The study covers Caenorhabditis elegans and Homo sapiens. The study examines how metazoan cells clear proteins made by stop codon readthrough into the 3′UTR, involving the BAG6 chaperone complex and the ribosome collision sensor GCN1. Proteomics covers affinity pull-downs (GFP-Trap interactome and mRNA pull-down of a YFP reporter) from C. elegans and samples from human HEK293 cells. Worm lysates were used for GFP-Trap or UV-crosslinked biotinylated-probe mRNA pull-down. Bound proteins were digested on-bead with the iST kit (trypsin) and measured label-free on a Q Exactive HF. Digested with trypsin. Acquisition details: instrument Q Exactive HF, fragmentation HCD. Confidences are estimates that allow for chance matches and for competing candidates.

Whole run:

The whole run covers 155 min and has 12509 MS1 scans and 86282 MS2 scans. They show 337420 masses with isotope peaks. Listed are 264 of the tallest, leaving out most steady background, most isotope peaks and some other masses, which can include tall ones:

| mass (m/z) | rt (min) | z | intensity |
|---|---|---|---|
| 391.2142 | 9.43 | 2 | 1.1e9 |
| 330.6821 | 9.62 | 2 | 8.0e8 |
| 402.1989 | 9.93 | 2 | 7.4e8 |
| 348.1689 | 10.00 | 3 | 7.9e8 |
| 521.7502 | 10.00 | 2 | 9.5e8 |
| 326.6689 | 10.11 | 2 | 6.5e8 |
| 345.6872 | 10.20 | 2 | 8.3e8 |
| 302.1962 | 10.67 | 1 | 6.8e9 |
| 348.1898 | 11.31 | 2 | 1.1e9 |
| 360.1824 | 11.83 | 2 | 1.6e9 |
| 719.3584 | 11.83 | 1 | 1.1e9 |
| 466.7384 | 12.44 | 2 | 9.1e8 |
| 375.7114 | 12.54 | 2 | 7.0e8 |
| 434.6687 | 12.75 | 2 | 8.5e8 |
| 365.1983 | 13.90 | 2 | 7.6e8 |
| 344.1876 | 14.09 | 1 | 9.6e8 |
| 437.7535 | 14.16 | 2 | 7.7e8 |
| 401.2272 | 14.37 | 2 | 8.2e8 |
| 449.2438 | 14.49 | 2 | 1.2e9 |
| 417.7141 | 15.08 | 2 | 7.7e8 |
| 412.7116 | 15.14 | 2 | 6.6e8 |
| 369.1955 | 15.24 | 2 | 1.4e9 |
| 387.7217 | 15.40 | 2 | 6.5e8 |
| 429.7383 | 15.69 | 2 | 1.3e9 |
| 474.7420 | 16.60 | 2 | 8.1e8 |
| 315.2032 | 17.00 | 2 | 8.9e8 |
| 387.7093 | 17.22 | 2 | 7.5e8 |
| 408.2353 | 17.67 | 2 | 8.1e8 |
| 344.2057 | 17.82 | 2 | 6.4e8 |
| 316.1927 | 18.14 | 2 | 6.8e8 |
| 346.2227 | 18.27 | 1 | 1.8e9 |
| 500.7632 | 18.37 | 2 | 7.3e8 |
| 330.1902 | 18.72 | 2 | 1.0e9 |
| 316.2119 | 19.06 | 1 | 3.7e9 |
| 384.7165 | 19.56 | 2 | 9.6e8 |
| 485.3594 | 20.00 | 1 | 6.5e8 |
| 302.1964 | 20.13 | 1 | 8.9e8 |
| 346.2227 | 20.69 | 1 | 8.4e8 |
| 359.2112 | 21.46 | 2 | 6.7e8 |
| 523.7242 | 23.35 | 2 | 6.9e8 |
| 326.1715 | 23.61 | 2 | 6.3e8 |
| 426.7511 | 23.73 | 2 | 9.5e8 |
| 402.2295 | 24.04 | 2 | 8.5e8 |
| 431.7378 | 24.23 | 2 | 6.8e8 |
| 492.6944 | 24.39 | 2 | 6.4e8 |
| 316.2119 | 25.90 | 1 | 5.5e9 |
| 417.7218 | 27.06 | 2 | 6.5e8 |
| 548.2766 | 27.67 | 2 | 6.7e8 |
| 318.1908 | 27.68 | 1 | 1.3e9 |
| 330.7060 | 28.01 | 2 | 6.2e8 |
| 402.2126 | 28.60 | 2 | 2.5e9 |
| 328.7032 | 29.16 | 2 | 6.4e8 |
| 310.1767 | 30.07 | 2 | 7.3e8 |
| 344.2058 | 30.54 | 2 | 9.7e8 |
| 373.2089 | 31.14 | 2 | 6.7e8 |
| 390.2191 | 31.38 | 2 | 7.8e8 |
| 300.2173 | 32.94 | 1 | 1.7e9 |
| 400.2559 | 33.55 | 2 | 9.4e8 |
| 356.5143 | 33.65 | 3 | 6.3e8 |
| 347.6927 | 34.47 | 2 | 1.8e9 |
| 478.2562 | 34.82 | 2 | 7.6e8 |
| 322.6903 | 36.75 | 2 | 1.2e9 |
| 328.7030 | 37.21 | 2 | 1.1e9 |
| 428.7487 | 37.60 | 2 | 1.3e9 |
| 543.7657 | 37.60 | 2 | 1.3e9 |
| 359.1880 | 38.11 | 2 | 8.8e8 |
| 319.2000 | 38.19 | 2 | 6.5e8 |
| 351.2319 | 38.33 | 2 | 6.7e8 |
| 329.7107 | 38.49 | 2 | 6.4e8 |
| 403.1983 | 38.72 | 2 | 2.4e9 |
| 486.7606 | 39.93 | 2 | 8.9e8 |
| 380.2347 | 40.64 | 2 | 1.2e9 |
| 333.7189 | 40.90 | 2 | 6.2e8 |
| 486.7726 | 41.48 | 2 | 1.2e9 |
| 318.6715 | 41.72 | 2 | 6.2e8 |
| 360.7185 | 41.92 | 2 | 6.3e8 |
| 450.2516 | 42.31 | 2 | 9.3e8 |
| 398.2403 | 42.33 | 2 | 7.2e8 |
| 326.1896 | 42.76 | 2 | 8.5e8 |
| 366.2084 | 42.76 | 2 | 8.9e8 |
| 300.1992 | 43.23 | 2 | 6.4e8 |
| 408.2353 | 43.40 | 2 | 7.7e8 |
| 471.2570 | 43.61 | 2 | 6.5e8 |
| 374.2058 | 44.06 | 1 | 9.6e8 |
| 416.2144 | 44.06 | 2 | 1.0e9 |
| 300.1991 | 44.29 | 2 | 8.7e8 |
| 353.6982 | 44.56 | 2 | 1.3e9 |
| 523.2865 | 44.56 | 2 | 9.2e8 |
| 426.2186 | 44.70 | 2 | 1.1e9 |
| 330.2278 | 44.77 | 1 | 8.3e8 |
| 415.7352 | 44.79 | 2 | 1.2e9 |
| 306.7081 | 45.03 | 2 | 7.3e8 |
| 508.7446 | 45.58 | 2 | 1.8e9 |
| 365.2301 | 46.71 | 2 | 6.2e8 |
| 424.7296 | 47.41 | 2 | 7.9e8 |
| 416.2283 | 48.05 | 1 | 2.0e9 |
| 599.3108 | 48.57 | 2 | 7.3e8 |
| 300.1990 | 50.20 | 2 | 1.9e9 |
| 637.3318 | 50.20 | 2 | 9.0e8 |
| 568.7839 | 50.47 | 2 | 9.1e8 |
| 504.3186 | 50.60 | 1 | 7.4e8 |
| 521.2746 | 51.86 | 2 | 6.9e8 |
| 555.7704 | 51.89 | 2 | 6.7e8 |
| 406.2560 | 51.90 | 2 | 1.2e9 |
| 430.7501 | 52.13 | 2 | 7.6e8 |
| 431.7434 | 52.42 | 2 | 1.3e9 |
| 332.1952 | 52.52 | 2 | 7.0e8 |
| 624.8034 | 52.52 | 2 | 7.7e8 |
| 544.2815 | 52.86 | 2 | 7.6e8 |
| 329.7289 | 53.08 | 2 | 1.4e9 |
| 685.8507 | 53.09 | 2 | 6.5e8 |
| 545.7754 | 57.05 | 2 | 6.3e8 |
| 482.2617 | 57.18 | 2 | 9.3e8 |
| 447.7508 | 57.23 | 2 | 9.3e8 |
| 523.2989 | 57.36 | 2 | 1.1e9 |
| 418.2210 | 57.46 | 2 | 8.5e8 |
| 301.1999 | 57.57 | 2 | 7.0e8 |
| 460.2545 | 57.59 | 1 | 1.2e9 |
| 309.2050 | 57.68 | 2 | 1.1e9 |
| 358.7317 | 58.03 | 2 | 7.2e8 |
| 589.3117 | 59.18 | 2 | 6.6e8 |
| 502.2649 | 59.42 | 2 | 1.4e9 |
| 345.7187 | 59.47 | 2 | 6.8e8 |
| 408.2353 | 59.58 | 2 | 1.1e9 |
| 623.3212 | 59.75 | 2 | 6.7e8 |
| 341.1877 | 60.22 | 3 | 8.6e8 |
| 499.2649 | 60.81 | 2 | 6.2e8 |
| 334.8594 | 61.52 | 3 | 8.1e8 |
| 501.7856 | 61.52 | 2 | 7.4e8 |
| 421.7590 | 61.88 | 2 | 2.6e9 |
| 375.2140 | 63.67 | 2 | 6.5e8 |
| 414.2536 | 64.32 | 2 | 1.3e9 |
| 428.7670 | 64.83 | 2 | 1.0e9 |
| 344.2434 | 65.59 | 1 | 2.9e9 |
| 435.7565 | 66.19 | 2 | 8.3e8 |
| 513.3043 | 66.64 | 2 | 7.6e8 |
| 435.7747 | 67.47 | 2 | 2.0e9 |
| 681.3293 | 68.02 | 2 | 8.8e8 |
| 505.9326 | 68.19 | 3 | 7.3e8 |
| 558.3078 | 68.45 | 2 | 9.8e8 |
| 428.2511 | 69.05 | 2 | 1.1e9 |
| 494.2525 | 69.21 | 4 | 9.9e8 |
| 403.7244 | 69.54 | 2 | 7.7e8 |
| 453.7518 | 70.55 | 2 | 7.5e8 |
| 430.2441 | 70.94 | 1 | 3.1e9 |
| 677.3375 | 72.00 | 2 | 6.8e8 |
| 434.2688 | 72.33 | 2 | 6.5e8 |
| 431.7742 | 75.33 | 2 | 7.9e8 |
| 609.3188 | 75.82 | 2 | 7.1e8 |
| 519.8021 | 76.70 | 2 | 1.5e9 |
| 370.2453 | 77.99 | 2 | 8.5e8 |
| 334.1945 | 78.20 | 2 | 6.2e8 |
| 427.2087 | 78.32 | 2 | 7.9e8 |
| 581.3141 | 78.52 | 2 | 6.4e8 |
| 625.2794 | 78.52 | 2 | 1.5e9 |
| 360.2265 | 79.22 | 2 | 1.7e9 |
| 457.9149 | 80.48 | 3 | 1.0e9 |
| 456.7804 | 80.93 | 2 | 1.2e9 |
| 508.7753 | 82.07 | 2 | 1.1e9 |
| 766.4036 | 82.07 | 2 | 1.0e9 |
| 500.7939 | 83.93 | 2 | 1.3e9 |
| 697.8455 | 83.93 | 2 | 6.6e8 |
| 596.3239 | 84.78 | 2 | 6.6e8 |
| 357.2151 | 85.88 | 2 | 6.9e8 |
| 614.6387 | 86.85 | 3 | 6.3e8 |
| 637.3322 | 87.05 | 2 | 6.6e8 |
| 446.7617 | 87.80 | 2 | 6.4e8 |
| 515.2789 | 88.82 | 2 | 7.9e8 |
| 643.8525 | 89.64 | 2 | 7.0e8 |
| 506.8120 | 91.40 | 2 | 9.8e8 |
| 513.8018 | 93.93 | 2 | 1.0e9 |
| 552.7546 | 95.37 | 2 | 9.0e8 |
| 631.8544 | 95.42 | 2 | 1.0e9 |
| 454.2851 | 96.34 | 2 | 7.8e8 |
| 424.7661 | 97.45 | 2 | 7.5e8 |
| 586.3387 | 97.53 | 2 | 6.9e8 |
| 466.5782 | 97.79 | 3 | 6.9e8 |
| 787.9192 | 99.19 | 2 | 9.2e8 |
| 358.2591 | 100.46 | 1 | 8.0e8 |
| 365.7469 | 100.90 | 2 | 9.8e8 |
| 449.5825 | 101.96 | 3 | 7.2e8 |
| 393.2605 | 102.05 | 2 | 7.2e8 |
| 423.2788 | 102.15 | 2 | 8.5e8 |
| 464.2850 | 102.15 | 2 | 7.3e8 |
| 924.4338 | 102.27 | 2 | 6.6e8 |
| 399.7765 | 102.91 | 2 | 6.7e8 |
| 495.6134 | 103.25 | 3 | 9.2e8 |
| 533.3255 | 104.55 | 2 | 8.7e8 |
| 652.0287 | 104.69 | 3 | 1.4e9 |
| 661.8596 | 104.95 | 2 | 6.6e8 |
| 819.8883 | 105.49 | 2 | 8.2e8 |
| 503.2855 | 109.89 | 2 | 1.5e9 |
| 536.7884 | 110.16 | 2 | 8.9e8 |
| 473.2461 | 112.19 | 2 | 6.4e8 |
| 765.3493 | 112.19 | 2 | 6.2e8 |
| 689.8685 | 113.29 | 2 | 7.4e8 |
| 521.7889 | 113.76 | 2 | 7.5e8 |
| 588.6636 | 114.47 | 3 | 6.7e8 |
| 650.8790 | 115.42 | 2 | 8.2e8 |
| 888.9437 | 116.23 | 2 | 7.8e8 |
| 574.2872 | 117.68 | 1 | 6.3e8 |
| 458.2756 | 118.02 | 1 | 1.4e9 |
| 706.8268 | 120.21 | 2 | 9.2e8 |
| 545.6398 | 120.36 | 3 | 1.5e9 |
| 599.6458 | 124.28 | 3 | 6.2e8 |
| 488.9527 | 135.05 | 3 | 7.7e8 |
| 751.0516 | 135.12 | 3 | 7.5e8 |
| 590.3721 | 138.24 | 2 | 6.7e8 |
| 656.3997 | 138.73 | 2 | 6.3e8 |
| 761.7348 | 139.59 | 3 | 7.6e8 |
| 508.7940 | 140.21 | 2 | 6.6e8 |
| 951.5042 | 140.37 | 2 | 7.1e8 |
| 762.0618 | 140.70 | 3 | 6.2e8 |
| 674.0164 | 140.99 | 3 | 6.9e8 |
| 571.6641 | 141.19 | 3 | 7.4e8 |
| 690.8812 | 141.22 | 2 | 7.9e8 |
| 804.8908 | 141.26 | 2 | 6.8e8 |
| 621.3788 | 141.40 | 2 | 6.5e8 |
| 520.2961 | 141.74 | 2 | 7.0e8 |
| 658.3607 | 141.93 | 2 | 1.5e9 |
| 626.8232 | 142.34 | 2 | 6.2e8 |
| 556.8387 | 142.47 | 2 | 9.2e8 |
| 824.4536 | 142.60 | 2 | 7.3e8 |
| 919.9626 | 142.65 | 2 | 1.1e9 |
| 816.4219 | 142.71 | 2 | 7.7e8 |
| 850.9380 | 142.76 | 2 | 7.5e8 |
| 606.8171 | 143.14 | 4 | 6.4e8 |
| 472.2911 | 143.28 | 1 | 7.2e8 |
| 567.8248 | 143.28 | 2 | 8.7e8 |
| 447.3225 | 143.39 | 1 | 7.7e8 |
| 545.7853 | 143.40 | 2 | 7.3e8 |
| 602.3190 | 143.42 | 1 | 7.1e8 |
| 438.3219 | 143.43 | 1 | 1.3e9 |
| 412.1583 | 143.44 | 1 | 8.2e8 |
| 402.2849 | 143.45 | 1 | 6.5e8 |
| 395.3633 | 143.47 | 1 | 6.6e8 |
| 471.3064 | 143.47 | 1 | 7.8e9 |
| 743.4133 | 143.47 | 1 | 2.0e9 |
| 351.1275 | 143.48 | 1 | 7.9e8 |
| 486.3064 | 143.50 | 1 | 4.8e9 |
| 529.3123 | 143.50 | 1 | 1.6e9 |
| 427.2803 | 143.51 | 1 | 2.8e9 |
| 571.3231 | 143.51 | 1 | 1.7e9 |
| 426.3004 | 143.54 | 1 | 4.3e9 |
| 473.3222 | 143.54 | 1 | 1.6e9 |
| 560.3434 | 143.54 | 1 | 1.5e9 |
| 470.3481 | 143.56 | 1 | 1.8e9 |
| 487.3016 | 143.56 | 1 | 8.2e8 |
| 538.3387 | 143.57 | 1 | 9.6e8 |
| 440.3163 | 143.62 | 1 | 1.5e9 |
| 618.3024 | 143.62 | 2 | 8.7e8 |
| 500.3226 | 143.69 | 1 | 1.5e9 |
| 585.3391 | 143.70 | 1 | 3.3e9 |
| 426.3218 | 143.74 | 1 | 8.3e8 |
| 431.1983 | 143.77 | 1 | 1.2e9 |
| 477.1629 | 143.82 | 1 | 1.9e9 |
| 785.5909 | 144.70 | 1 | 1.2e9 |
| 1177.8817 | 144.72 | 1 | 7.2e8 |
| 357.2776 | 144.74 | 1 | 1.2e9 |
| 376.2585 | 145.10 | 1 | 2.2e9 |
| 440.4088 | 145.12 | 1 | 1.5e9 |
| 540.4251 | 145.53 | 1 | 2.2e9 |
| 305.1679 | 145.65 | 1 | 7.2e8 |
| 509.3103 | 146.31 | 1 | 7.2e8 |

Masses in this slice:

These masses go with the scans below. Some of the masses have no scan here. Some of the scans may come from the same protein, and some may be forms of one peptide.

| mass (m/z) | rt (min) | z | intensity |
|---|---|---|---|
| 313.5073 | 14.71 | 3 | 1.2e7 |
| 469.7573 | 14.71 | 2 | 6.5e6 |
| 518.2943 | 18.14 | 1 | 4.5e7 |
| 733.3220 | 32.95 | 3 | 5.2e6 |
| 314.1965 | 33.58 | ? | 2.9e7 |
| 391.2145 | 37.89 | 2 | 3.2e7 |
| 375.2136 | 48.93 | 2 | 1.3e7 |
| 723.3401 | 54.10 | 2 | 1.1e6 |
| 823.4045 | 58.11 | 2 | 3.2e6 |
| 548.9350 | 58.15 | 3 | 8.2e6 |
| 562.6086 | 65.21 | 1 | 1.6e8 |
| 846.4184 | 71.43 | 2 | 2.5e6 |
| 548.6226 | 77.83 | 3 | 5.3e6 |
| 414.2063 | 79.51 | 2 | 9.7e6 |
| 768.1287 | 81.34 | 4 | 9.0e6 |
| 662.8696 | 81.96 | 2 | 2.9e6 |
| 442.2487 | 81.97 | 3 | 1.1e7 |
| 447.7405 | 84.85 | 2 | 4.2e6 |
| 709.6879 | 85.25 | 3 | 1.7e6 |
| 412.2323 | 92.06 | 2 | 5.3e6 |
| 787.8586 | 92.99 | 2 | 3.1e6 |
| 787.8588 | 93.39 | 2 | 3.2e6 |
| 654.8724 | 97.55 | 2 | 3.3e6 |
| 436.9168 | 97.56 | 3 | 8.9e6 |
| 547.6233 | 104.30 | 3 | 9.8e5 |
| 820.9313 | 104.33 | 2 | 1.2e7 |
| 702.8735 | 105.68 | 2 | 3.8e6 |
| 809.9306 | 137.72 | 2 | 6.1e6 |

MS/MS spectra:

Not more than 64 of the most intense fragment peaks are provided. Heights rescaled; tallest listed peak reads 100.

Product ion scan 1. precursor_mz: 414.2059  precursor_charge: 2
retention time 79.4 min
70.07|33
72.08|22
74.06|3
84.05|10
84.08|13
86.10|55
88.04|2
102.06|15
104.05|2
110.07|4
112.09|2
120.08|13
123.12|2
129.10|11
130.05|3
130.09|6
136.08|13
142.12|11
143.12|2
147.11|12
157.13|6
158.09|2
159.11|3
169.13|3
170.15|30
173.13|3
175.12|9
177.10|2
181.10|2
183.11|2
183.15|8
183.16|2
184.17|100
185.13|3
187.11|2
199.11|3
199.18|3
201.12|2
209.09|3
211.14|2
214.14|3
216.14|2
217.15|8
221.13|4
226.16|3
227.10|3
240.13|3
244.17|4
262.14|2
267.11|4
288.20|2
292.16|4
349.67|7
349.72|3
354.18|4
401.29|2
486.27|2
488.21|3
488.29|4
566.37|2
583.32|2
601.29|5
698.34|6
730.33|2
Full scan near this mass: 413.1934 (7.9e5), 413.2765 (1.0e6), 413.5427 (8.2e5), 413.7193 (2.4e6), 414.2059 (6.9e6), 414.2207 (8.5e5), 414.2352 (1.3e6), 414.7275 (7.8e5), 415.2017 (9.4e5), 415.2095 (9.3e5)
Fragment ions: none made
Suggested sequence: not identified

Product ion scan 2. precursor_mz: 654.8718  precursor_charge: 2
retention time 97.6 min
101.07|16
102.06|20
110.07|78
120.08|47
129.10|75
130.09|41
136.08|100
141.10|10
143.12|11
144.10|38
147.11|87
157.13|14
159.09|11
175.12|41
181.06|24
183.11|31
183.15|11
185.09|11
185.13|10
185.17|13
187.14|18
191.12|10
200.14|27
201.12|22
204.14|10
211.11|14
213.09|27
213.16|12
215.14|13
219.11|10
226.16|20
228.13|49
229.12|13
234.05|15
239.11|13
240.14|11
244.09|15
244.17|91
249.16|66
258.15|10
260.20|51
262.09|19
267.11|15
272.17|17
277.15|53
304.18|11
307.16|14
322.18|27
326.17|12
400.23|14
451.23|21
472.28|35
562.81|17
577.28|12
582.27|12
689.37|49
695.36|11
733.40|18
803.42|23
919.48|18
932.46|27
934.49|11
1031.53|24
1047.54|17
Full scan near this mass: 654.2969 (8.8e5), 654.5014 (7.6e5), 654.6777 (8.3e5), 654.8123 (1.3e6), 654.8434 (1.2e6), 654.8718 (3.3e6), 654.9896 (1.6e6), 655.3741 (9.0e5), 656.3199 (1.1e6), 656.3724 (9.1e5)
Fragment ions:
147.11 → y1 +K
244.17 → y2 +P
562.81 → y10^2
185.13 → b2 +AL
322.18 → b3 +H
451.23 → b4 +E
582.27 → b5 +M
695.36 → b6 +I
129.10 → y1-H2O
130.09 → y1-NH3
226.16 → y2-H2O
304.18 → b3-H2O
157.13 → a2
240.14 → internal GVT-H2O
258.15 → internal GVT
102.06 → immonium E
110.07 → immonium H
Suggested sequence: ALHEMIGVTLPK
Match confidence: very strong
Alternatives: none
Protein: Sodium- and chloride-dependent betaine transporter (snf-3, G5EBN9)

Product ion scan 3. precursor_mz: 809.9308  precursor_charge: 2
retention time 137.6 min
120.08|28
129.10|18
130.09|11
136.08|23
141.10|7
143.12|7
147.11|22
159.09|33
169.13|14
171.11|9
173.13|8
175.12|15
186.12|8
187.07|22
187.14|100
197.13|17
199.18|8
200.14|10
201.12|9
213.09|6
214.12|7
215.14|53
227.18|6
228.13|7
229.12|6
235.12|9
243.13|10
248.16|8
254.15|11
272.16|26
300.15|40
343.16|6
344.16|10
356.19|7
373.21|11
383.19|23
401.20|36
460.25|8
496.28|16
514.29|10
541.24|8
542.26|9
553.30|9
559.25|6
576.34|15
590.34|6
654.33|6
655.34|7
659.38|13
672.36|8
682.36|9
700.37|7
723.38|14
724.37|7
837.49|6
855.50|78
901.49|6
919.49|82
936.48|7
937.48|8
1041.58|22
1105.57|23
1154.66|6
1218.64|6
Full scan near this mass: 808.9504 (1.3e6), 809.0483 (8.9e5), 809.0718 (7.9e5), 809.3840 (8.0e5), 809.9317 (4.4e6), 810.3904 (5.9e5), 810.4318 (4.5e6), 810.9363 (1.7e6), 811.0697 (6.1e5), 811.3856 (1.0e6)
Fragment ions:
147.11 → y1 +K
248.16 → y2 +T
576.34 → y6
723.38 → y7 +M(ox)
919.49 → y9 +PV
460.25 → y9^2
1105.57 → y10 +W
553.30 → y10^2
215.14 → b2 +TL
272.16 → b3 +G
401.20 → b4 +E
514.29 → b5 +L
700.37 → b6 +W
129.10 → y1-H2O
130.09 → y1-NH3
659.38 → y7-CH4SO
855.50 → y9-CH4SO
901.49 → y9-H2O
1041.58 → y10-CH4SO
1154.66 → y11-CH4SO
197.13 → b2-H2O
254.15 → b3-H2O
383.19 → b4-H2O
496.28 → b5-H2O
682.36 → b6-H2O
187.14 → a2
373.21 → a4
143.12 → internal LG-CO
171.11 → internal LG
187.07 → internal GE
243.13 → internal EL
300.15 → internal LGE
344.16 → internal PVM(ox)
559.25 → internal PVM(ox)GGT
159.09 → immonium W
Suggested sequence: TLGELWPVM(ox)GGTLTK
Match confidence: very strong
Alternatives: none
Protein: ABC transporter domain-containing protein (pmp-1, Q18597)

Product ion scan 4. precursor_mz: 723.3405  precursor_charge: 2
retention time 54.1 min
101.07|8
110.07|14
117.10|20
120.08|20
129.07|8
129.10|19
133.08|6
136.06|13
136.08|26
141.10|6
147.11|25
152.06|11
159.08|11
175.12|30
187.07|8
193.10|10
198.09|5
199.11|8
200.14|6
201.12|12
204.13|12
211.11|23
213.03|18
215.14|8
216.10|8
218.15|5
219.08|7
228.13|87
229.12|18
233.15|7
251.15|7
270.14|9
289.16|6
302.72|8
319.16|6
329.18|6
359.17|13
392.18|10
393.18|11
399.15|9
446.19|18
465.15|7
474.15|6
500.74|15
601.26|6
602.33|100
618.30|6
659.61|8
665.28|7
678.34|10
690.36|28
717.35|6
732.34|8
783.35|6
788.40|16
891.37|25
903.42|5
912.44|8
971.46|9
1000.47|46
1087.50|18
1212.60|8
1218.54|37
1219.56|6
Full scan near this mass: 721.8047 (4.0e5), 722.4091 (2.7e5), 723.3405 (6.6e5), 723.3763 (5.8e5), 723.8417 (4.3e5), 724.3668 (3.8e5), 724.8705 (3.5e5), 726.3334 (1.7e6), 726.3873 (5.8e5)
Fragment ions:
175.12 → y1 +R
602.33 → y6
717.35 → y7 +D
788.40 → y8 +A
903.42 → y9 +D
1000.47 → y10 +P
500.74 → y10^2
1087.50 → y11 +S
1218.54 → y12 +M
228.13 → b2 +VQ
359.17 → b3 +M
601.26 → y12-NH3^2
211.11 → b2-NH3
200.14 → a2
159.08 → internal DA-CO
187.07 → internal DA
219.08 → internal MS
399.15 → internal PDAD
101.07 → immonium Q
Suggested sequence: VQMSPDADPSSGVR
Match confidence: very strong
Alternatives: none
Protein: K Homology domain-containing protein (fubl-1, Q17936)

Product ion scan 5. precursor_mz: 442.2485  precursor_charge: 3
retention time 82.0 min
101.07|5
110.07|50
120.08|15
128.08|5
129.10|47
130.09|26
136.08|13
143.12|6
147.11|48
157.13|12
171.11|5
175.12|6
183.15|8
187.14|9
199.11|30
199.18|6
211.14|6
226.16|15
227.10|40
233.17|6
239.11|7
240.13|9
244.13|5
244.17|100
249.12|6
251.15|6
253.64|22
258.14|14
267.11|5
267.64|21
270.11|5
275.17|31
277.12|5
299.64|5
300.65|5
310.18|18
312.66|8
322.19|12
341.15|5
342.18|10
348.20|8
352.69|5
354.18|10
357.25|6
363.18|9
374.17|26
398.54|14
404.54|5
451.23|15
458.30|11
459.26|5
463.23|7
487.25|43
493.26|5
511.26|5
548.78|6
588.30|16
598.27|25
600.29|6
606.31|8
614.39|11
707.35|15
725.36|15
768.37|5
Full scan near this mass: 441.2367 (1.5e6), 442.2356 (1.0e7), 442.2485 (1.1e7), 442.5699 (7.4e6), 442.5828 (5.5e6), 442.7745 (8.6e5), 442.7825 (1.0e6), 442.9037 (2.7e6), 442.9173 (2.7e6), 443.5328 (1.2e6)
Against scan 2, this peptide measures about 15.99 Da heavier. The peaks in common include that scan's b3, b4, y1 and y2. Moved by the same mass: that scan's b5 to 598.27.
Fragment ions:
147.11 → y1 +K
244.17 → y2 +P
357.25 → y3 +L
458.30 → y4 +T
614.39 → y6 +GV
322.19 → b3 +ALH
451.23 → b4 +E
598.27 → b5 +M(ox)
299.64 → b5^2
768.37 → b7 +IG
129.10 → y1-H2O
130.09 → y1-NH3
226.16 → y2-H2O
157.13 → a2
240.13 → internal GVT-H2O
258.14 → internal GVT
110.07 → immonium H
Suggested sequence: ALHEM(ox)IGVTLPK
Match confidence: very strong
Alternatives: none
Protein: Sodium- and chloride-dependent betaine transporter (snf-3, G5EBN9)
Apparently also in the isolation window: IPEFIHTPDGAK (3+), giving b2 211.14, y3 275.17, y5 487.25, y6 588.30, y7 725.36

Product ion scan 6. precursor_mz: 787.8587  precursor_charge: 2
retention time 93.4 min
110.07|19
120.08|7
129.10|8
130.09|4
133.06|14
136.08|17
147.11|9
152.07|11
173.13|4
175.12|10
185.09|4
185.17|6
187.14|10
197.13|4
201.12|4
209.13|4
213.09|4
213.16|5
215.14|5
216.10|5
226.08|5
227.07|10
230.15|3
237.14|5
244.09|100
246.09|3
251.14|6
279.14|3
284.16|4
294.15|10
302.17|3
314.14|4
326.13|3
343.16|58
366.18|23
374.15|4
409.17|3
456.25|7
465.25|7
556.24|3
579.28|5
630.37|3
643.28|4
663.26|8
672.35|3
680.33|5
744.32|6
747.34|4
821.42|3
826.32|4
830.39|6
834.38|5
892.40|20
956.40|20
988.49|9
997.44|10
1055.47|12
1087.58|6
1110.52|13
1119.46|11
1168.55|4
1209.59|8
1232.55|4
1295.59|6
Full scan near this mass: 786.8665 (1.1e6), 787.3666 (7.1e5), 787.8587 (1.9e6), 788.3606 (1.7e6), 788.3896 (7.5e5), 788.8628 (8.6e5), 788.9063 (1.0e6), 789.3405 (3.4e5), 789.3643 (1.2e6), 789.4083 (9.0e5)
Fragment ions:
147.11 → y1 +K
294.15 → y2 +M(ox)
409.17 → y3 +D
556.24 → y4 +F
643.28 → y5 +S
744.32 → y6 +T
956.40 → y8 +PD
1119.46 → y9 +Y
1232.55 → y10 +I
244.09 → b2 +DQ
343.16 → b3 +V
456.25 → b4 +I
129.10 → y1-H2O
130.09 → y1-NH3
230.15 → y2-CH4SO
579.28 → y5-CH4SO
892.40 → y8-CH4SO
1055.47 → y9-CH4SO
1168.55 → y10-CH4SO
226.08 → b2-H2O
227.07 → b2-NH3
326.13 → b3-NH3
216.10 → a2
185.09 → internal PD-CO
185.17 → internal VI-CO
213.09 → internal PD
213.16 → internal VI
314.14 → internal PDT
663.26 → internal PDTSFD
120.08 → immonium F
136.08 → immonium Y
Suggested sequence: DQVIYPDTSFDM(ox)K
Match confidence: very strong
Alternatives: none
Protein: ABC transporter domain-containing protein (pmp-1, Q18597)

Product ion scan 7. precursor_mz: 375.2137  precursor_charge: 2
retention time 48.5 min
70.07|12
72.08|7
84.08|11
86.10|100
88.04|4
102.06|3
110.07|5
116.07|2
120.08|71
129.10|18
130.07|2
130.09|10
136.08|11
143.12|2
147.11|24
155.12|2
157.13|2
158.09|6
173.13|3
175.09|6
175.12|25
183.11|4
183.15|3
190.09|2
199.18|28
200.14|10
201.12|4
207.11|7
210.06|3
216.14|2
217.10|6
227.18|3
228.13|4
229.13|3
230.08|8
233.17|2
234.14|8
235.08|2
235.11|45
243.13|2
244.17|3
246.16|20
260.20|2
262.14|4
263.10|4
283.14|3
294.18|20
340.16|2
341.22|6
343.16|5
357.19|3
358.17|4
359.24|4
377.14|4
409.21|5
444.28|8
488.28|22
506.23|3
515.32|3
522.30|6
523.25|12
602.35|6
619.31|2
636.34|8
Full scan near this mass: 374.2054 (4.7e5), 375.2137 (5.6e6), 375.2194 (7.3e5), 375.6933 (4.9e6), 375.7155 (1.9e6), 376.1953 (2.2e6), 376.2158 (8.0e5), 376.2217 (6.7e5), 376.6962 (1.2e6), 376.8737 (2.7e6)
Fragment ions:
147.11 → y1 +K
234.14 → y2 +S
444.28 → y4 +PL
515.32 → y5 +A
602.35 → y6 +S
235.11 → b2 +FS
129.10 → y1-H2O
130.09 → y1-NH3
216.14 → y2-H2O
217.10 → b2-H2O
207.11 → a2
173.13 → internal LS-CO
183.11 → internal LS-H2O
201.12 → internal LS
70.07 → immonium P
84.08 → immonium K-NH3
86.10 → immonium L/I
120.08 → immonium F
Suggested sequence: FSAPLSK
Match confidence: strong
Alternatives: none
Protein: Intracellular phospholipase A2 (ipla-2, Q20500)

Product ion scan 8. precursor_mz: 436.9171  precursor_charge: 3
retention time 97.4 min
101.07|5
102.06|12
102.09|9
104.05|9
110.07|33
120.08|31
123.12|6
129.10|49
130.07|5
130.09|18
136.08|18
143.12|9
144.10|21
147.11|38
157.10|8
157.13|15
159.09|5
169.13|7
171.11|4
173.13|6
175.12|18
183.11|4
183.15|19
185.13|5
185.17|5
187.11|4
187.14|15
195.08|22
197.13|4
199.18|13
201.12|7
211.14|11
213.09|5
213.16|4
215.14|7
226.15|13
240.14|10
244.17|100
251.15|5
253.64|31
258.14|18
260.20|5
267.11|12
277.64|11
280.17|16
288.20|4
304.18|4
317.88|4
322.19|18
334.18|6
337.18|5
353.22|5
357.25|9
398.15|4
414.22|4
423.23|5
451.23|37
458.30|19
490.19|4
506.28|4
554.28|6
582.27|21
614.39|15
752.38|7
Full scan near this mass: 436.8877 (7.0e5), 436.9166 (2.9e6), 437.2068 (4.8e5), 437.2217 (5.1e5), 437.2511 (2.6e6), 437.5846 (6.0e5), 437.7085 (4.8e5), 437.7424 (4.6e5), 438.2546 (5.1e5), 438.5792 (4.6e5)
Same neutral mass as scan 2, in a different charge state and at about the same time. Shared peaks include scan 2's b2, b3, b4, b5, y1 and y2.
Fragment ions:
147.11 → y1 +K
244.17 → y2 +P
357.25 → y3 +L
458.30 → y4 +T
614.39 → y6 +GV
185.13 → b2 +AL
322.19 → b3 +H
451.23 → b4 +E
582.27 → b5 +M
752.38 → b7 +IG
129.10 → y1-H2O
130.09 → y1-NH3
226.15 → y2-H2O
304.18 → b3-H2O
157.13 → a2
423.23 → a4
554.28 → a5
143.12 → internal IG-CO
157.10 → internal GV
171.11 → internal IG
173.13 → internal VT-CO
183.11 → internal VT-H2O
183.15 → internal LP-CO
187.14 → internal TL-CO
197.13 → internal TL-H2O
201.12 → internal VT
211.14 → internal LP
215.14 → internal TL
240.14 → internal GVT-H2O
251.15 → internal LH
258.14 → internal GVT
267.11 → internal HE
398.15 → internal HEM
102.06 → immonium E
104.05 → immonium M
110.07 → immonium H
Suggested sequence: ALHEMIGVTLPK
Match confidence: very strong
Alternatives: none
Protein: Sodium- and chloride-dependent betaine transporter (snf-3, G5EBN9)

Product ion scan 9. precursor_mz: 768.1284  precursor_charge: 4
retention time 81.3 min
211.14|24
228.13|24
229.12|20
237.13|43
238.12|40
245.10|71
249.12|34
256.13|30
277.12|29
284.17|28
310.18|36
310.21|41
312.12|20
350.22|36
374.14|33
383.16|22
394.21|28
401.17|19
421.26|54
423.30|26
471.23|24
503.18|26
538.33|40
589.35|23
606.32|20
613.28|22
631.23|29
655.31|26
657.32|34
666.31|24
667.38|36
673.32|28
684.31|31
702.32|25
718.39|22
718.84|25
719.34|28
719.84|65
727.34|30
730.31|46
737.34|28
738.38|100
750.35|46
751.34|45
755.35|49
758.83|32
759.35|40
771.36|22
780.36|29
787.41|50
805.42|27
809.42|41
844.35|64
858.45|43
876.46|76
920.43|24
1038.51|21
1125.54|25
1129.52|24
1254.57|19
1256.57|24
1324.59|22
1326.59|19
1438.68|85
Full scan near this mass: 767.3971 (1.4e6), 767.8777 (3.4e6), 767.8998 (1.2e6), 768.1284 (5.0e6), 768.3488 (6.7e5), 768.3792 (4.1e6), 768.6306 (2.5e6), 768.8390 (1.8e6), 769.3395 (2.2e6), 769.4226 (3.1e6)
Fragment ions: none made
Suggested sequence: unidentified

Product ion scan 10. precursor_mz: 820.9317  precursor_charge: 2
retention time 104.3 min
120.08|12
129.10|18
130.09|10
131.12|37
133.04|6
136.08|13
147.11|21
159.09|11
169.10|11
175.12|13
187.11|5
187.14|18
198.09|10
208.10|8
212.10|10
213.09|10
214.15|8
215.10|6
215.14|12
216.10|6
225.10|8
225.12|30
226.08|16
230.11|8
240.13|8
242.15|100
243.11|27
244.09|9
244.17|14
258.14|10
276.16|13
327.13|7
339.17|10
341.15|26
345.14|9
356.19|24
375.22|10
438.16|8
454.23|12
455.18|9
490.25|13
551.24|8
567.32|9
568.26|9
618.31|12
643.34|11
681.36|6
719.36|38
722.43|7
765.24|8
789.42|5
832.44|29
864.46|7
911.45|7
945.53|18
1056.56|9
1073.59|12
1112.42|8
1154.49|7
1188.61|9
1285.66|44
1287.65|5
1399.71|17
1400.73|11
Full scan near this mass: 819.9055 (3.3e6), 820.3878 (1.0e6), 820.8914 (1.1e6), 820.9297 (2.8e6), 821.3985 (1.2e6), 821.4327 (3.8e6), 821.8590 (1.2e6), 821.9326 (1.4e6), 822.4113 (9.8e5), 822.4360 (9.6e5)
Fragment ions:
147.11 → y1 +K
276.16 → y2 +E
375.22 → y3 +V
490.25 → y4 +D
618.31 → y5 +Q
719.36 → y6 +T
832.44 → y7 +L
945.53 → y8 +L
1073.59 → y9 +Q
1188.61 → y10 +D
1285.66 → y11 +P
643.34 → y11^2
1399.71 → y12 +N
242.15 → b2 +IQ
356.19 → b3 +N
129.10 → y1-H2O
130.09 → y1-NH3
258.14 → y2-H2O
1056.56 → y9-NH3
225.12 → b2-NH3
339.17 → b3-NH3
551.24 → b5-NH3
214.15 → a2
187.11 → internal DV-CO
187.14 → internal LT-CO
212.10 → internal NP
213.09 → internal PD
215.10 → internal DV
215.14 → internal LT
216.10 → internal DQ-CO
230.11 → internal TQ
243.11 → internal QN
244.09 → internal DQ
327.13 → internal NPD
341.15 → internal PDQ
345.14 → internal TQD
454.23 → internal PDQL
567.32 → internal PDQLL
Suggested sequence: IQNPDQLLTQDVEK
Match confidence: very strong
Alternatives: none
Protein: ABC transporter domain-containing protein (pmp-1, Q18597)

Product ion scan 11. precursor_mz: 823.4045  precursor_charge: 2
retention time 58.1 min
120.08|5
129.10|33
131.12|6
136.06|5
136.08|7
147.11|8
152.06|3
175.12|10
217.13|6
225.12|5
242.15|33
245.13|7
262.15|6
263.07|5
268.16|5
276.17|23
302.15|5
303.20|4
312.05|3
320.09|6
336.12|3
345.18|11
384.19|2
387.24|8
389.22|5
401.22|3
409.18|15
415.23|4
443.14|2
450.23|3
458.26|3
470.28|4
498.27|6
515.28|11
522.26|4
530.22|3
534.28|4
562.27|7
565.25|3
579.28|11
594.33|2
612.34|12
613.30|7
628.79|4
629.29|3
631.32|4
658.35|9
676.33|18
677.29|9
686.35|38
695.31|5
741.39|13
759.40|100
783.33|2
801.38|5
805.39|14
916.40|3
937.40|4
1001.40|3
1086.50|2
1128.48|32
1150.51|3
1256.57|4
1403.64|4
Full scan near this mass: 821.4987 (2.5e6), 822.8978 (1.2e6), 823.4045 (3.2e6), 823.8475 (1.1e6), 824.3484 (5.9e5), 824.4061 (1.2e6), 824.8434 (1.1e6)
Fragment ions:
175.12 → y1 +R
401.22 → y3 +PE
686.35 → y6 +PST
801.38 → y7 +D
916.40 → y8 +D
1128.48 → y10 +PD
1256.57 → y11 +K
628.79 → y11^2
1403.64 → y12 +F
242.15 → b2 +IQ
389.22 → b3 +F
384.19 → y3-NH3
225.12 → b2-NH3
443.14 → internal PDDD
120.08 → immonium F
Suggested sequence: IQFKPDDDPSTPER isolated at M+1
Match confidence: very strong
Alternatives: none
Protein: K Homology domain-containing protein (fubl-1, Q17936)

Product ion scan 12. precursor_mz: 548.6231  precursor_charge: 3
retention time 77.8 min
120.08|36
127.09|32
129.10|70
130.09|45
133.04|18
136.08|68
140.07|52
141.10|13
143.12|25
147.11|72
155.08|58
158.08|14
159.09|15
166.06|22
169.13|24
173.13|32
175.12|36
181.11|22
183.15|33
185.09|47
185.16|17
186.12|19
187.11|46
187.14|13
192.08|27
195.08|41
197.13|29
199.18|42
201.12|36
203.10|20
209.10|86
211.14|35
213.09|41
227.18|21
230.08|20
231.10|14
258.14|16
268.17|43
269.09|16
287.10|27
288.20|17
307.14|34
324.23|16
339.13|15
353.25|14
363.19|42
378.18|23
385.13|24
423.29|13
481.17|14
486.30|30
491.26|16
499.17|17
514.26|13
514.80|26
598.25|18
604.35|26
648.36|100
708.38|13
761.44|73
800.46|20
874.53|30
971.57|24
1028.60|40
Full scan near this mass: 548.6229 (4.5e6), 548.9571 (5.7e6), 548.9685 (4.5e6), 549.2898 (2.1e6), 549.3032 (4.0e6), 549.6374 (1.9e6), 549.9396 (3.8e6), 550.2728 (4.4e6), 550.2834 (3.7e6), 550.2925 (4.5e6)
Fragment ions:
147.11 → y1 +K
363.19 → y3 +SE
648.36 → y5 +VK(cm)
761.44 → y6 +I
874.53 → y7 +L
971.57 → y8 +P
486.30 → y8^2
1028.60 → y9 +G
514.80 → y9^2
231.10 → b2 +ET
129.10 → y1-H2O
130.09 → y1-NH3
258.14 → y2-H2O
213.09 → b2-H2O
385.13 → b4-H2O
499.17 → b5-H2O
598.25 → b6-H2O
203.10 → a2
268.17 → internal GPL
287.10 → internal GDN
324.23 → internal PLI
423.29 → internal PLIV
Suggested sequence: ETGDNVGPLIVK(cm)SEK
Match confidence: moderate
Alternatives: none
Protein: Kinesin like protein (klp-17, Q9NL51), if the peptide is right

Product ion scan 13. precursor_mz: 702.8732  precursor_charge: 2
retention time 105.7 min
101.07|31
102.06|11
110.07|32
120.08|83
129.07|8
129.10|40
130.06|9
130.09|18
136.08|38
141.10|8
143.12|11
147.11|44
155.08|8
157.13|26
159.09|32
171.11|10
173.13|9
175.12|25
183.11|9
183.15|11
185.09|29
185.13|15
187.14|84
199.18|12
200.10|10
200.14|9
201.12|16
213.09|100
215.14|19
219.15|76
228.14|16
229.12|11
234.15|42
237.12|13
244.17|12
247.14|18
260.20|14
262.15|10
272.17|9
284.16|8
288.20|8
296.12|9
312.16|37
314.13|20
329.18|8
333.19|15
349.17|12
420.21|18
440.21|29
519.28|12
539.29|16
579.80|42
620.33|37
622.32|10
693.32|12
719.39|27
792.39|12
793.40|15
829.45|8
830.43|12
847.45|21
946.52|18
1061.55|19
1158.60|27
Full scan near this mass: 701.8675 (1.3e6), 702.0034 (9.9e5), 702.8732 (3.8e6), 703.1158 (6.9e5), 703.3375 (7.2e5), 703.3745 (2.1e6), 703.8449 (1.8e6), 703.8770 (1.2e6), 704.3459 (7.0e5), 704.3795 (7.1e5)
Fragment ions:
147.11 → y1 +K
234.15 → y2 +S
349.17 → y3 +D
420.21 → y4 +A
519.28 → y5 +V
620.33 → y6 +T
719.39 → y7 +V
847.45 → y8 +Q
946.52 → y9 +V
1061.55 → y10 +D
1158.60 → y11 +P
579.80 → y11^2
247.14 → b2 +VF
129.10 → y1-H2O
130.09 → y1-NH3
829.45 → y8-H2O
830.43 → y8-NH3
219.15 → a2
312.16 → internal PDV
329.18 → internal QVT
440.21 → internal PDVQ
539.29 → internal PDVQV
101.07 → immonium Q
120.08 → immonium F
Suggested sequence: VFPDVQVTVADSK
Match confidence: very strong
Alternatives: none
Protein: Vesicle transport protein USE1 (Y110A7A.11, Q9N598)

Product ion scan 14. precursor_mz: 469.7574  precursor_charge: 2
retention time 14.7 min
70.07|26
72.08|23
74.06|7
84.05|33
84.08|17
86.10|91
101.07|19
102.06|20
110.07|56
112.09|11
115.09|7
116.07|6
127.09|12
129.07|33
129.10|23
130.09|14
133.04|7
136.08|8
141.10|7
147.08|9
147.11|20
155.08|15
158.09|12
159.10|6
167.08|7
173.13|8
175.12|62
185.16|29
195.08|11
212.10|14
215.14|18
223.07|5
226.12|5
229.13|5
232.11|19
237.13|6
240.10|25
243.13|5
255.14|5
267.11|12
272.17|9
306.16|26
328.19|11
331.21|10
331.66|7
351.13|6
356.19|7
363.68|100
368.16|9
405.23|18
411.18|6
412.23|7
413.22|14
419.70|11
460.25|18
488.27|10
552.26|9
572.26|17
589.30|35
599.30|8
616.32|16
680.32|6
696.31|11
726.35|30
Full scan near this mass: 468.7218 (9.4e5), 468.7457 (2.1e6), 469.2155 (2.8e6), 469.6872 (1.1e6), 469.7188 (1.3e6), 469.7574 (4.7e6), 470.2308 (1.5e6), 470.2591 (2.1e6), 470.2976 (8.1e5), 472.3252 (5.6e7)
Fragment ions:
175.12 → y1 +R
331.21 → y3 +GV
460.25 → y4 +E
589.30 → y5 +E
726.35 → y6 +H
363.68 → y6^2
413.22 → y7^2 +V
158.09 → y1-NH3
572.26 → y5-NH3
185.16 → a2
237.13 → internal VH
267.11 → internal HE
72.08 → immonium V
84.05 → immonium E-H2O
86.10 → immonium L/I
102.06 → immonium E
110.07 → immonium H
112.09 → immonium R-NH3
Suggested sequence: IVHEEGVR
Match confidence: very strong
Alternatives: none
Protein: ADP/ATP translocase (C47E12.2, Q18683)

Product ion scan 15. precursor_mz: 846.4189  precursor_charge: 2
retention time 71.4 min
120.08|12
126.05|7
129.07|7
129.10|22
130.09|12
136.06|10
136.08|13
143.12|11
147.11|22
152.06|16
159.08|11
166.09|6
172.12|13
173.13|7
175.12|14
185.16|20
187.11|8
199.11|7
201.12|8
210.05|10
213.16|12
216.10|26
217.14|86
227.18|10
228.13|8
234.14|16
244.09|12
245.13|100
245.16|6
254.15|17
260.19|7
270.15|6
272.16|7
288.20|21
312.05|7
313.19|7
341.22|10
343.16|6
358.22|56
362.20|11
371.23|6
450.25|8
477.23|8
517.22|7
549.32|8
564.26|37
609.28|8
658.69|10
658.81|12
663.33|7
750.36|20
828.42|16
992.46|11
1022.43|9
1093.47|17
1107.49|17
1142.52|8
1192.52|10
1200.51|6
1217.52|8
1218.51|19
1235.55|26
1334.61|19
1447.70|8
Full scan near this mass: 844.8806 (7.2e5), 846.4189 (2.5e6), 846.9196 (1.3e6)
Fragment ions:
147.11 → y1 +K
234.14 → y2 +S
362.20 → y3 +Q
477.23 → y4 +D
564.26 → y5 +S
663.33 → y6 +V
750.36 → y7 +S
992.46 → y9 +NQ
1107.49 → y10 +D
1235.55 → y11 +Q
1334.61 → y12 +V
1447.70 → y13 +L
245.13 → b2 +MI
358.22 → b3 +L
129.10 → y1-H2O
130.09 → y1-NH3
1217.52 → y11-H2O
1218.51 → y11-NH3
609.28 → y11-H2O^2
658.81 → y12-H2O^2
217.14 → a2
185.16 → internal LV-CO
187.11 → internal SV
213.16 → internal LV
216.10 → internal QS
227.18 → internal IL
228.13 → internal VQ
244.09 → internal QD
341.22 → internal LVQ
Suggested sequence: MILVQDNQSVSDQSK
Match confidence: very strong
Alternatives: none
Protein: K Homology domain-containing protein (fubl-1, Q17936)

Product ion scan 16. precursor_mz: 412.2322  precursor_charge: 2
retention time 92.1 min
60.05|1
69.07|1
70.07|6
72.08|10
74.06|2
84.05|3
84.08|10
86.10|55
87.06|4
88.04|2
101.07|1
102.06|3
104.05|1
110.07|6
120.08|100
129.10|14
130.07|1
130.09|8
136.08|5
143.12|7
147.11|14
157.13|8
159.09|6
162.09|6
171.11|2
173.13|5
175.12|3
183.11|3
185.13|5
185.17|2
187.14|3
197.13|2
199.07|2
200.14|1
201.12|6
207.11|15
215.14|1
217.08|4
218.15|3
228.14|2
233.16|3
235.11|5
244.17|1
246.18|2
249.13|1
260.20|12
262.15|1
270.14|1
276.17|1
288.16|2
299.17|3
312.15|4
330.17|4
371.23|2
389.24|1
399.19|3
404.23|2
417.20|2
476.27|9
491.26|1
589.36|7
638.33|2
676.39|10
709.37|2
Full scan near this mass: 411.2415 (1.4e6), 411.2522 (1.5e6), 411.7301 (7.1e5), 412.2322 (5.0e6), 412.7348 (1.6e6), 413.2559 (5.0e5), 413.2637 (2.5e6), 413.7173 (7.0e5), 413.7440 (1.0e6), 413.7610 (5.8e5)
Fragment ions:
147.11 → y1 +K
260.20 → y2 +L
389.24 → y3 +E
476.27 → y4 +S
589.36 → y5 +L
676.39 → y6 +S
235.11 → b2 +FS
129.10 → y1-H2O
130.09 → y1-NH3
371.23 → y3-H2O
207.11 → a2
173.13 → internal SL-CO
183.11 → internal SL-H2O
201.12 → internal SL
270.14 → internal SLS-H2O
288.16 → internal SLS
312.15 → internal LSE-H2O
330.17 → internal LSE
417.20 → internal SLSE
60.05 → immonium S
84.05 → immonium E-H2O
84.08 → immonium K-NH3
86.10 → immonium L/I
102.06 → immonium E
120.08 → immonium F
Suggested sequence: FSLSELK
Match confidence: strong
Alternatives: none
Protein: ABC transporter domain-containing protein (pmp-1, Q18597)

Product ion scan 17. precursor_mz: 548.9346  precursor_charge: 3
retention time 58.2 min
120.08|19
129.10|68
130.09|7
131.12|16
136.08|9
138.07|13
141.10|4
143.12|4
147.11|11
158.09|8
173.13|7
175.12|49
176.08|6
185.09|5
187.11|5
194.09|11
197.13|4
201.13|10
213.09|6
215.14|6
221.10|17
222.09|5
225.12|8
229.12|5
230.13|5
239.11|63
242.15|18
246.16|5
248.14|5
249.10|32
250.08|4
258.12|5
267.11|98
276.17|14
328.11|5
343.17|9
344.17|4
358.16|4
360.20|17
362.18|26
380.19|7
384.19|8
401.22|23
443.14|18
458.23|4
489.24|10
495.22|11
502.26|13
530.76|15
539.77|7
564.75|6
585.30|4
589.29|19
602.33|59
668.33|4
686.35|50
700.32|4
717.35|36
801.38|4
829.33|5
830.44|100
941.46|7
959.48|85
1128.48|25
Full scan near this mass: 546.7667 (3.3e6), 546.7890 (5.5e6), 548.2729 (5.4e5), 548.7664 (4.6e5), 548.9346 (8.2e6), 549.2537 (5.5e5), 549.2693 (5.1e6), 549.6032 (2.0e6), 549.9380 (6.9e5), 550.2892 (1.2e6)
Fragment ions:
175.12 → y1 +R
401.22 → y3 +PE
502.26 → y4 +T
589.29 → y5 +S
686.35 → y6 +P
801.38 → y7 +D
1128.48 → y10 +PDD
564.75 → y10^2
242.15 → b2 +IQ
158.09 → y1-NH3
384.19 → y3-NH3
668.33 → y6-H2O
225.12 → b2-NH3
328.11 → internal PDD
443.14 → internal PDDD
120.08 → immonium F
Suggested sequence: IQFKPDDDPSTPER
Match confidence: very strong
Alternatives: none
Protein: K Homology domain-containing protein (fubl-1, Q17936)

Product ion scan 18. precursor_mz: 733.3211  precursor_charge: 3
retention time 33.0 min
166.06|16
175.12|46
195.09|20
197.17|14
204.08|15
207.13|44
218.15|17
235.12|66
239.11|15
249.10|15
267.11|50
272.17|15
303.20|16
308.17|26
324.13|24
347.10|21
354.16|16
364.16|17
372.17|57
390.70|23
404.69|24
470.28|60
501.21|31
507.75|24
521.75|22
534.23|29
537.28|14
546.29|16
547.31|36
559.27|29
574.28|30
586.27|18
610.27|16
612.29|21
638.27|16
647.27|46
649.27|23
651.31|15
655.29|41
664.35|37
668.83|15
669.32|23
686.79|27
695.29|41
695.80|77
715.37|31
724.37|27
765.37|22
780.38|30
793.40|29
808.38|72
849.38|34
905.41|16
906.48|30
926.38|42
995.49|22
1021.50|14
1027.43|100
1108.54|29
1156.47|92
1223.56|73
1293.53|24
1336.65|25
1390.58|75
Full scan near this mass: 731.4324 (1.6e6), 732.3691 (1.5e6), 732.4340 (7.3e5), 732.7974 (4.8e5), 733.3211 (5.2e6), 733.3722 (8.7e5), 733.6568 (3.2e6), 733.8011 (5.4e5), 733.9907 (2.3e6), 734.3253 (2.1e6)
Fragment ions: none made
Suggested sequence: no peptide assigned

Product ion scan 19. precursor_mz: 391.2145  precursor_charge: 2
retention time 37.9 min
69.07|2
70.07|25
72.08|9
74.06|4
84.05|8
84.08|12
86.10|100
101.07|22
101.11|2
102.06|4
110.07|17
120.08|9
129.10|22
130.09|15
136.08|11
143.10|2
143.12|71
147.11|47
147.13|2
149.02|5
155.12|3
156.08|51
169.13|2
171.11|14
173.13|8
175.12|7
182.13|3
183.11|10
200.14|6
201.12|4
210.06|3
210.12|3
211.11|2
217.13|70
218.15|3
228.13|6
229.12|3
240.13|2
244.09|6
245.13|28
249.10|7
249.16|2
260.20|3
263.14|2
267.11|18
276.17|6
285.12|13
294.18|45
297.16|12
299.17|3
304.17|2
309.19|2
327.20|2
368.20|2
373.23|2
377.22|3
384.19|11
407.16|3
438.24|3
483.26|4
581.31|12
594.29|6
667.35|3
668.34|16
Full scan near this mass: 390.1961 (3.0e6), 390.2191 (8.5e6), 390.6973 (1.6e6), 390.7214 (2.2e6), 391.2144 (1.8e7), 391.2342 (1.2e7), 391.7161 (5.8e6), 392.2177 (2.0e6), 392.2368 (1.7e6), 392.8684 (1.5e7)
Fragment ions:
175.12 → y1 +R
377.22 → y3 +TT
581.31 → y5 +GF
668.34 → y6 +S
201.12 → b2 +LS
183.11 → b2-H2O
240.13 → b3-H2O
173.13 → a2
74.06 → immonium T
86.10 → immonium L/I
120.08 → immonium F
Suggested sequence: LSGFTTR
Match confidence: strong
Alternatives: none
Protein: ABC transporter domain-containing protein (pmp-1, Q18597)

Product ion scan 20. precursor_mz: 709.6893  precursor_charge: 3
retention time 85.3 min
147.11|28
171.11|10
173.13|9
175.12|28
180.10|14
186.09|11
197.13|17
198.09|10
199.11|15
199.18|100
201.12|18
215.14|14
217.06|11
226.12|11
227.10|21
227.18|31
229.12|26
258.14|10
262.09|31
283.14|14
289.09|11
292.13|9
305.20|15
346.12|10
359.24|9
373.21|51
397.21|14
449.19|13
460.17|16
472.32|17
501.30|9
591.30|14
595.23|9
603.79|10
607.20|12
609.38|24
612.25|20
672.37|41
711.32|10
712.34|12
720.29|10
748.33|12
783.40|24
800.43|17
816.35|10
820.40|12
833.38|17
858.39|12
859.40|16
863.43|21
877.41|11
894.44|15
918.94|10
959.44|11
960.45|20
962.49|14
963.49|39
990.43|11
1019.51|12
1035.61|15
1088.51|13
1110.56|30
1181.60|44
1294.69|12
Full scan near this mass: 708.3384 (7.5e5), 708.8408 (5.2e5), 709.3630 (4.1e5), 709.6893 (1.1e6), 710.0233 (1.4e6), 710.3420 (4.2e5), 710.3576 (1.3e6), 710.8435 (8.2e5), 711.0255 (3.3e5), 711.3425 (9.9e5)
Fragment ions:
147.11 → y1 +K
373.21 → y3 +PE
501.30 → y4 +K
672.37 → y6 +GN
800.43 → y7 +Q
963.49 → y8 +Y
1110.56 → y9 +F
1181.60 → y10 +A
591.30 → y10^2
1294.69 → y11 +I
820.40 → y14^2 +SEE
877.41 → y15^2 +N
227.18 → b2 +LI
833.38 → b7
258.14 → y2-H2O
783.40 → y7-NH3
816.35 → b7-NH3
199.18 → a2
186.09 → internal QG
199.11 → internal PE-CO
227.10 → internal PE
262.09 → internal M(ox)N
292.13 → internal YQ
346.12 → internal SEE
460.17 → internal NSEE
Suggested sequence: LIM(ox)NSEEIAFYQGNKPEK
Match confidence: very strong
Alternatives: none
Protein: ABC transporter domain-containing protein (pmp-1, Q18597)

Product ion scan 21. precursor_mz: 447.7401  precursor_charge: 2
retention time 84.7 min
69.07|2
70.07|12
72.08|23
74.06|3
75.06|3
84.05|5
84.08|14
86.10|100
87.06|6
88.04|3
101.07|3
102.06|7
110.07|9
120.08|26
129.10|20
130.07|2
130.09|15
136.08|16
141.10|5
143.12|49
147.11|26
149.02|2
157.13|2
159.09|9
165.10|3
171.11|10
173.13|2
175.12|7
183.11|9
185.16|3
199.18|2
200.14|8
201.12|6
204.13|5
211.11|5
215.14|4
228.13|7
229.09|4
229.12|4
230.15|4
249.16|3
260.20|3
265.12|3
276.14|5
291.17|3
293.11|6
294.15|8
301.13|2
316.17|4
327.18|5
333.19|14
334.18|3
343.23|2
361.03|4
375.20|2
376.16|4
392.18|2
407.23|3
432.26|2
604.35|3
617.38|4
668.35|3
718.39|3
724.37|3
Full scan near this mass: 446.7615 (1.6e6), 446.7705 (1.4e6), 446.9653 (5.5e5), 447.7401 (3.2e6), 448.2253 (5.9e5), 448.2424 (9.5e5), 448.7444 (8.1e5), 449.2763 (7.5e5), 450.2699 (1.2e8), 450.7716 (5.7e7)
Fragment ions:
147.11 → y1 +K
333.19 → y2 +W
432.26 → y3 +V
724.37 → y5 +EY
171.11 → b2 +GI
129.10 → y1-H2O
130.09 → y1-NH3
316.17 → y2-NH3
143.12 → a2
265.12 → internal EY-CO
293.11 → internal EY
392.18 → internal EYV
72.08 → immonium V
84.05 → immonium E-H2O
84.08 → immonium K-NH3
86.10 → immonium L/I
102.06 → immonium E
136.08 → immonium Y
159.09 → immonium W
Suggested sequence: GIEYVWK
Match confidence: strong
Alternatives: none
Protein: Sodium- and chloride-dependent betaine transporter (snf-3, G5EBN9)

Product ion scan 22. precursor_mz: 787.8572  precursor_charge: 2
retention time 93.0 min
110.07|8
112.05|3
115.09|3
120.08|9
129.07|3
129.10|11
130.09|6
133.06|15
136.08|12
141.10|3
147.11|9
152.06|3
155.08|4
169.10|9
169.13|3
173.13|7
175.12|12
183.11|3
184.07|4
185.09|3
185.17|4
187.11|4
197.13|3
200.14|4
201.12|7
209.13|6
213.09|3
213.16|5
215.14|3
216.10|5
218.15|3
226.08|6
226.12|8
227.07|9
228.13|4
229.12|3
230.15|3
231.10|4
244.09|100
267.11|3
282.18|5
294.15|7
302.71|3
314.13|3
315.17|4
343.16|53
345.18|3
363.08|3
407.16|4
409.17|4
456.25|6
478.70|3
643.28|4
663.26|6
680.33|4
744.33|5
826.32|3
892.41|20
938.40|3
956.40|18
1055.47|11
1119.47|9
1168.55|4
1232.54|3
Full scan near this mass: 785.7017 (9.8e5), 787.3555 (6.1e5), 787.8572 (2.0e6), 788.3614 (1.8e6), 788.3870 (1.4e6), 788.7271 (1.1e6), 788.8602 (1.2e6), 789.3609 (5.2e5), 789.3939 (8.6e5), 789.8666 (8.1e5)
Same precursor as scan 6 and at about the same time. The peaks in common include scan 6's b3, y1, y2, y3, y5, y6, y8 and y9.
Fragment ions:
147.11 → y1 +K
294.15 → y2 +M(ox)
409.17 → y3 +D
643.28 → y5 +SF
744.33 → y6 +T
956.40 → y8 +PD
478.70 → y8^2
1119.47 → y9 +Y
244.09 → b2 +DQ
343.16 → b3 +V
129.10 → y1-H2O
130.09 → y1-NH3
230.15 → y2-CH4SO
345.18 → y3-CH4SO
680.33 → y6-CH4SO
892.41 → y8-CH4SO
938.40 → y8-H2O
1055.47 → y9-CH4SO
1168.55 → y10-CH4SO
226.08 → b2-H2O
227.07 → b2-NH3
216.10 → a2
315.17 → a3
185.09 → internal PD-CO
185.17 → internal VI-CO
200.14 → internal QV-CO
213.09 → internal PD
213.16 → internal VI
228.13 → internal QV
314.13 → internal PDT
120.08 → immonium F
136.08 → immonium Y
Suggested sequence: DQVIYPDTSFDM(ox)K
Match confidence: very strong
Alternatives: none
Protein: ABC transporter domain-containing protein (pmp-1, Q18597)

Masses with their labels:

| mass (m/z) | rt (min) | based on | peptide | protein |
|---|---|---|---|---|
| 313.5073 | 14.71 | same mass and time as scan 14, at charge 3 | IVHEEGVR | C47E12.2 |
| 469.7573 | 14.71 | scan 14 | IVHEEGVR | C47E12.2 |
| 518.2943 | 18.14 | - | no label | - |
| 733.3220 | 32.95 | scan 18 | no label | - |
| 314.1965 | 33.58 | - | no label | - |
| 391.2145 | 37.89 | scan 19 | LSGFTTR | pmp-1 |
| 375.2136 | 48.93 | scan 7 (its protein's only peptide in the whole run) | FSAPLSK | ipla-2 (rests on one peptide) |
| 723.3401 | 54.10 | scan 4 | VQMSPDADPSSGVR | fubl-1 |
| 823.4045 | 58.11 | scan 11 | IQFKPDDDPSTPER isolated at M+1 | fubl-1 |
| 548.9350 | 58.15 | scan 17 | IQFKPDDDPSTPER | fubl-1 |
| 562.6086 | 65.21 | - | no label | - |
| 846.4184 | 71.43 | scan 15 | MILVQDNQSVSDQSK | fubl-1 |
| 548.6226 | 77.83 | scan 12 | ETGDNVGPLIVK(cm)SEK (uncertain) | klp-17, if the peptide is right |
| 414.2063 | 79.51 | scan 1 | no label | - |
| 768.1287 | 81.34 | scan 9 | no label | - |
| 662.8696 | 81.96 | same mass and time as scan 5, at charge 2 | ALHEM(ox)IGVTLPK | snf-3 |
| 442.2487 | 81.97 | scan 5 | ALHEM(ox)IGVTLPK | snf-3 |
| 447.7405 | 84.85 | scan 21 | GIEYVWK | snf-3 |
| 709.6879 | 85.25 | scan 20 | LIM(ox)NSEEIAFYQGNKPEK | pmp-1 |
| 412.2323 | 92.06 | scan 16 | FSLSELK | pmp-1 |
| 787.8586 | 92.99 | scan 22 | DQVIYPDTSFDM(ox)K | pmp-1 |
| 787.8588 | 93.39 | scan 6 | DQVIYPDTSFDM(ox)K | pmp-1 |
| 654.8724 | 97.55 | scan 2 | ALHEMIGVTLPK | snf-3 |
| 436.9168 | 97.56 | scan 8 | ALHEMIGVTLPK | snf-3 |
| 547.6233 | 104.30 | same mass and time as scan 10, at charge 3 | IQNPDQLLTQDVEK | pmp-1 |
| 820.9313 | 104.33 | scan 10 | IQNPDQLLTQDVEK | pmp-1 |
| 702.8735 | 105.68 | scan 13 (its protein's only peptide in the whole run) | VFPDVQVTVADSK | Y110A7A.11 (rests on one peptide) |
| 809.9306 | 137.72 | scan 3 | TLGELWPVM(ox)GGTLTK | pmp-1 |

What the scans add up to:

- Scans 2, 5, 8 and 21: 2 peptides of Sodium- and chloride-dependent betaine transporter (snf-3, G5EBN9). These scans cover residues 480-498 of its 600 residues.
- Scans 3, 6, 10, 16, 19, 20 and 22: 6 peptides of ABC transporter domain-containing protein (pmp-1, Q18597). These scans cover residues 153-159, 190-203, 280-297, 392-398, 491-505 and 527-539 of its 665 residues.
- Scans 4, 11, 15 and 17: 3 peptides of K Homology domain-containing protein (fubl-1, Q17936). These scans cover residues 103-116, 188-202 and 282-295 of its 611 residues.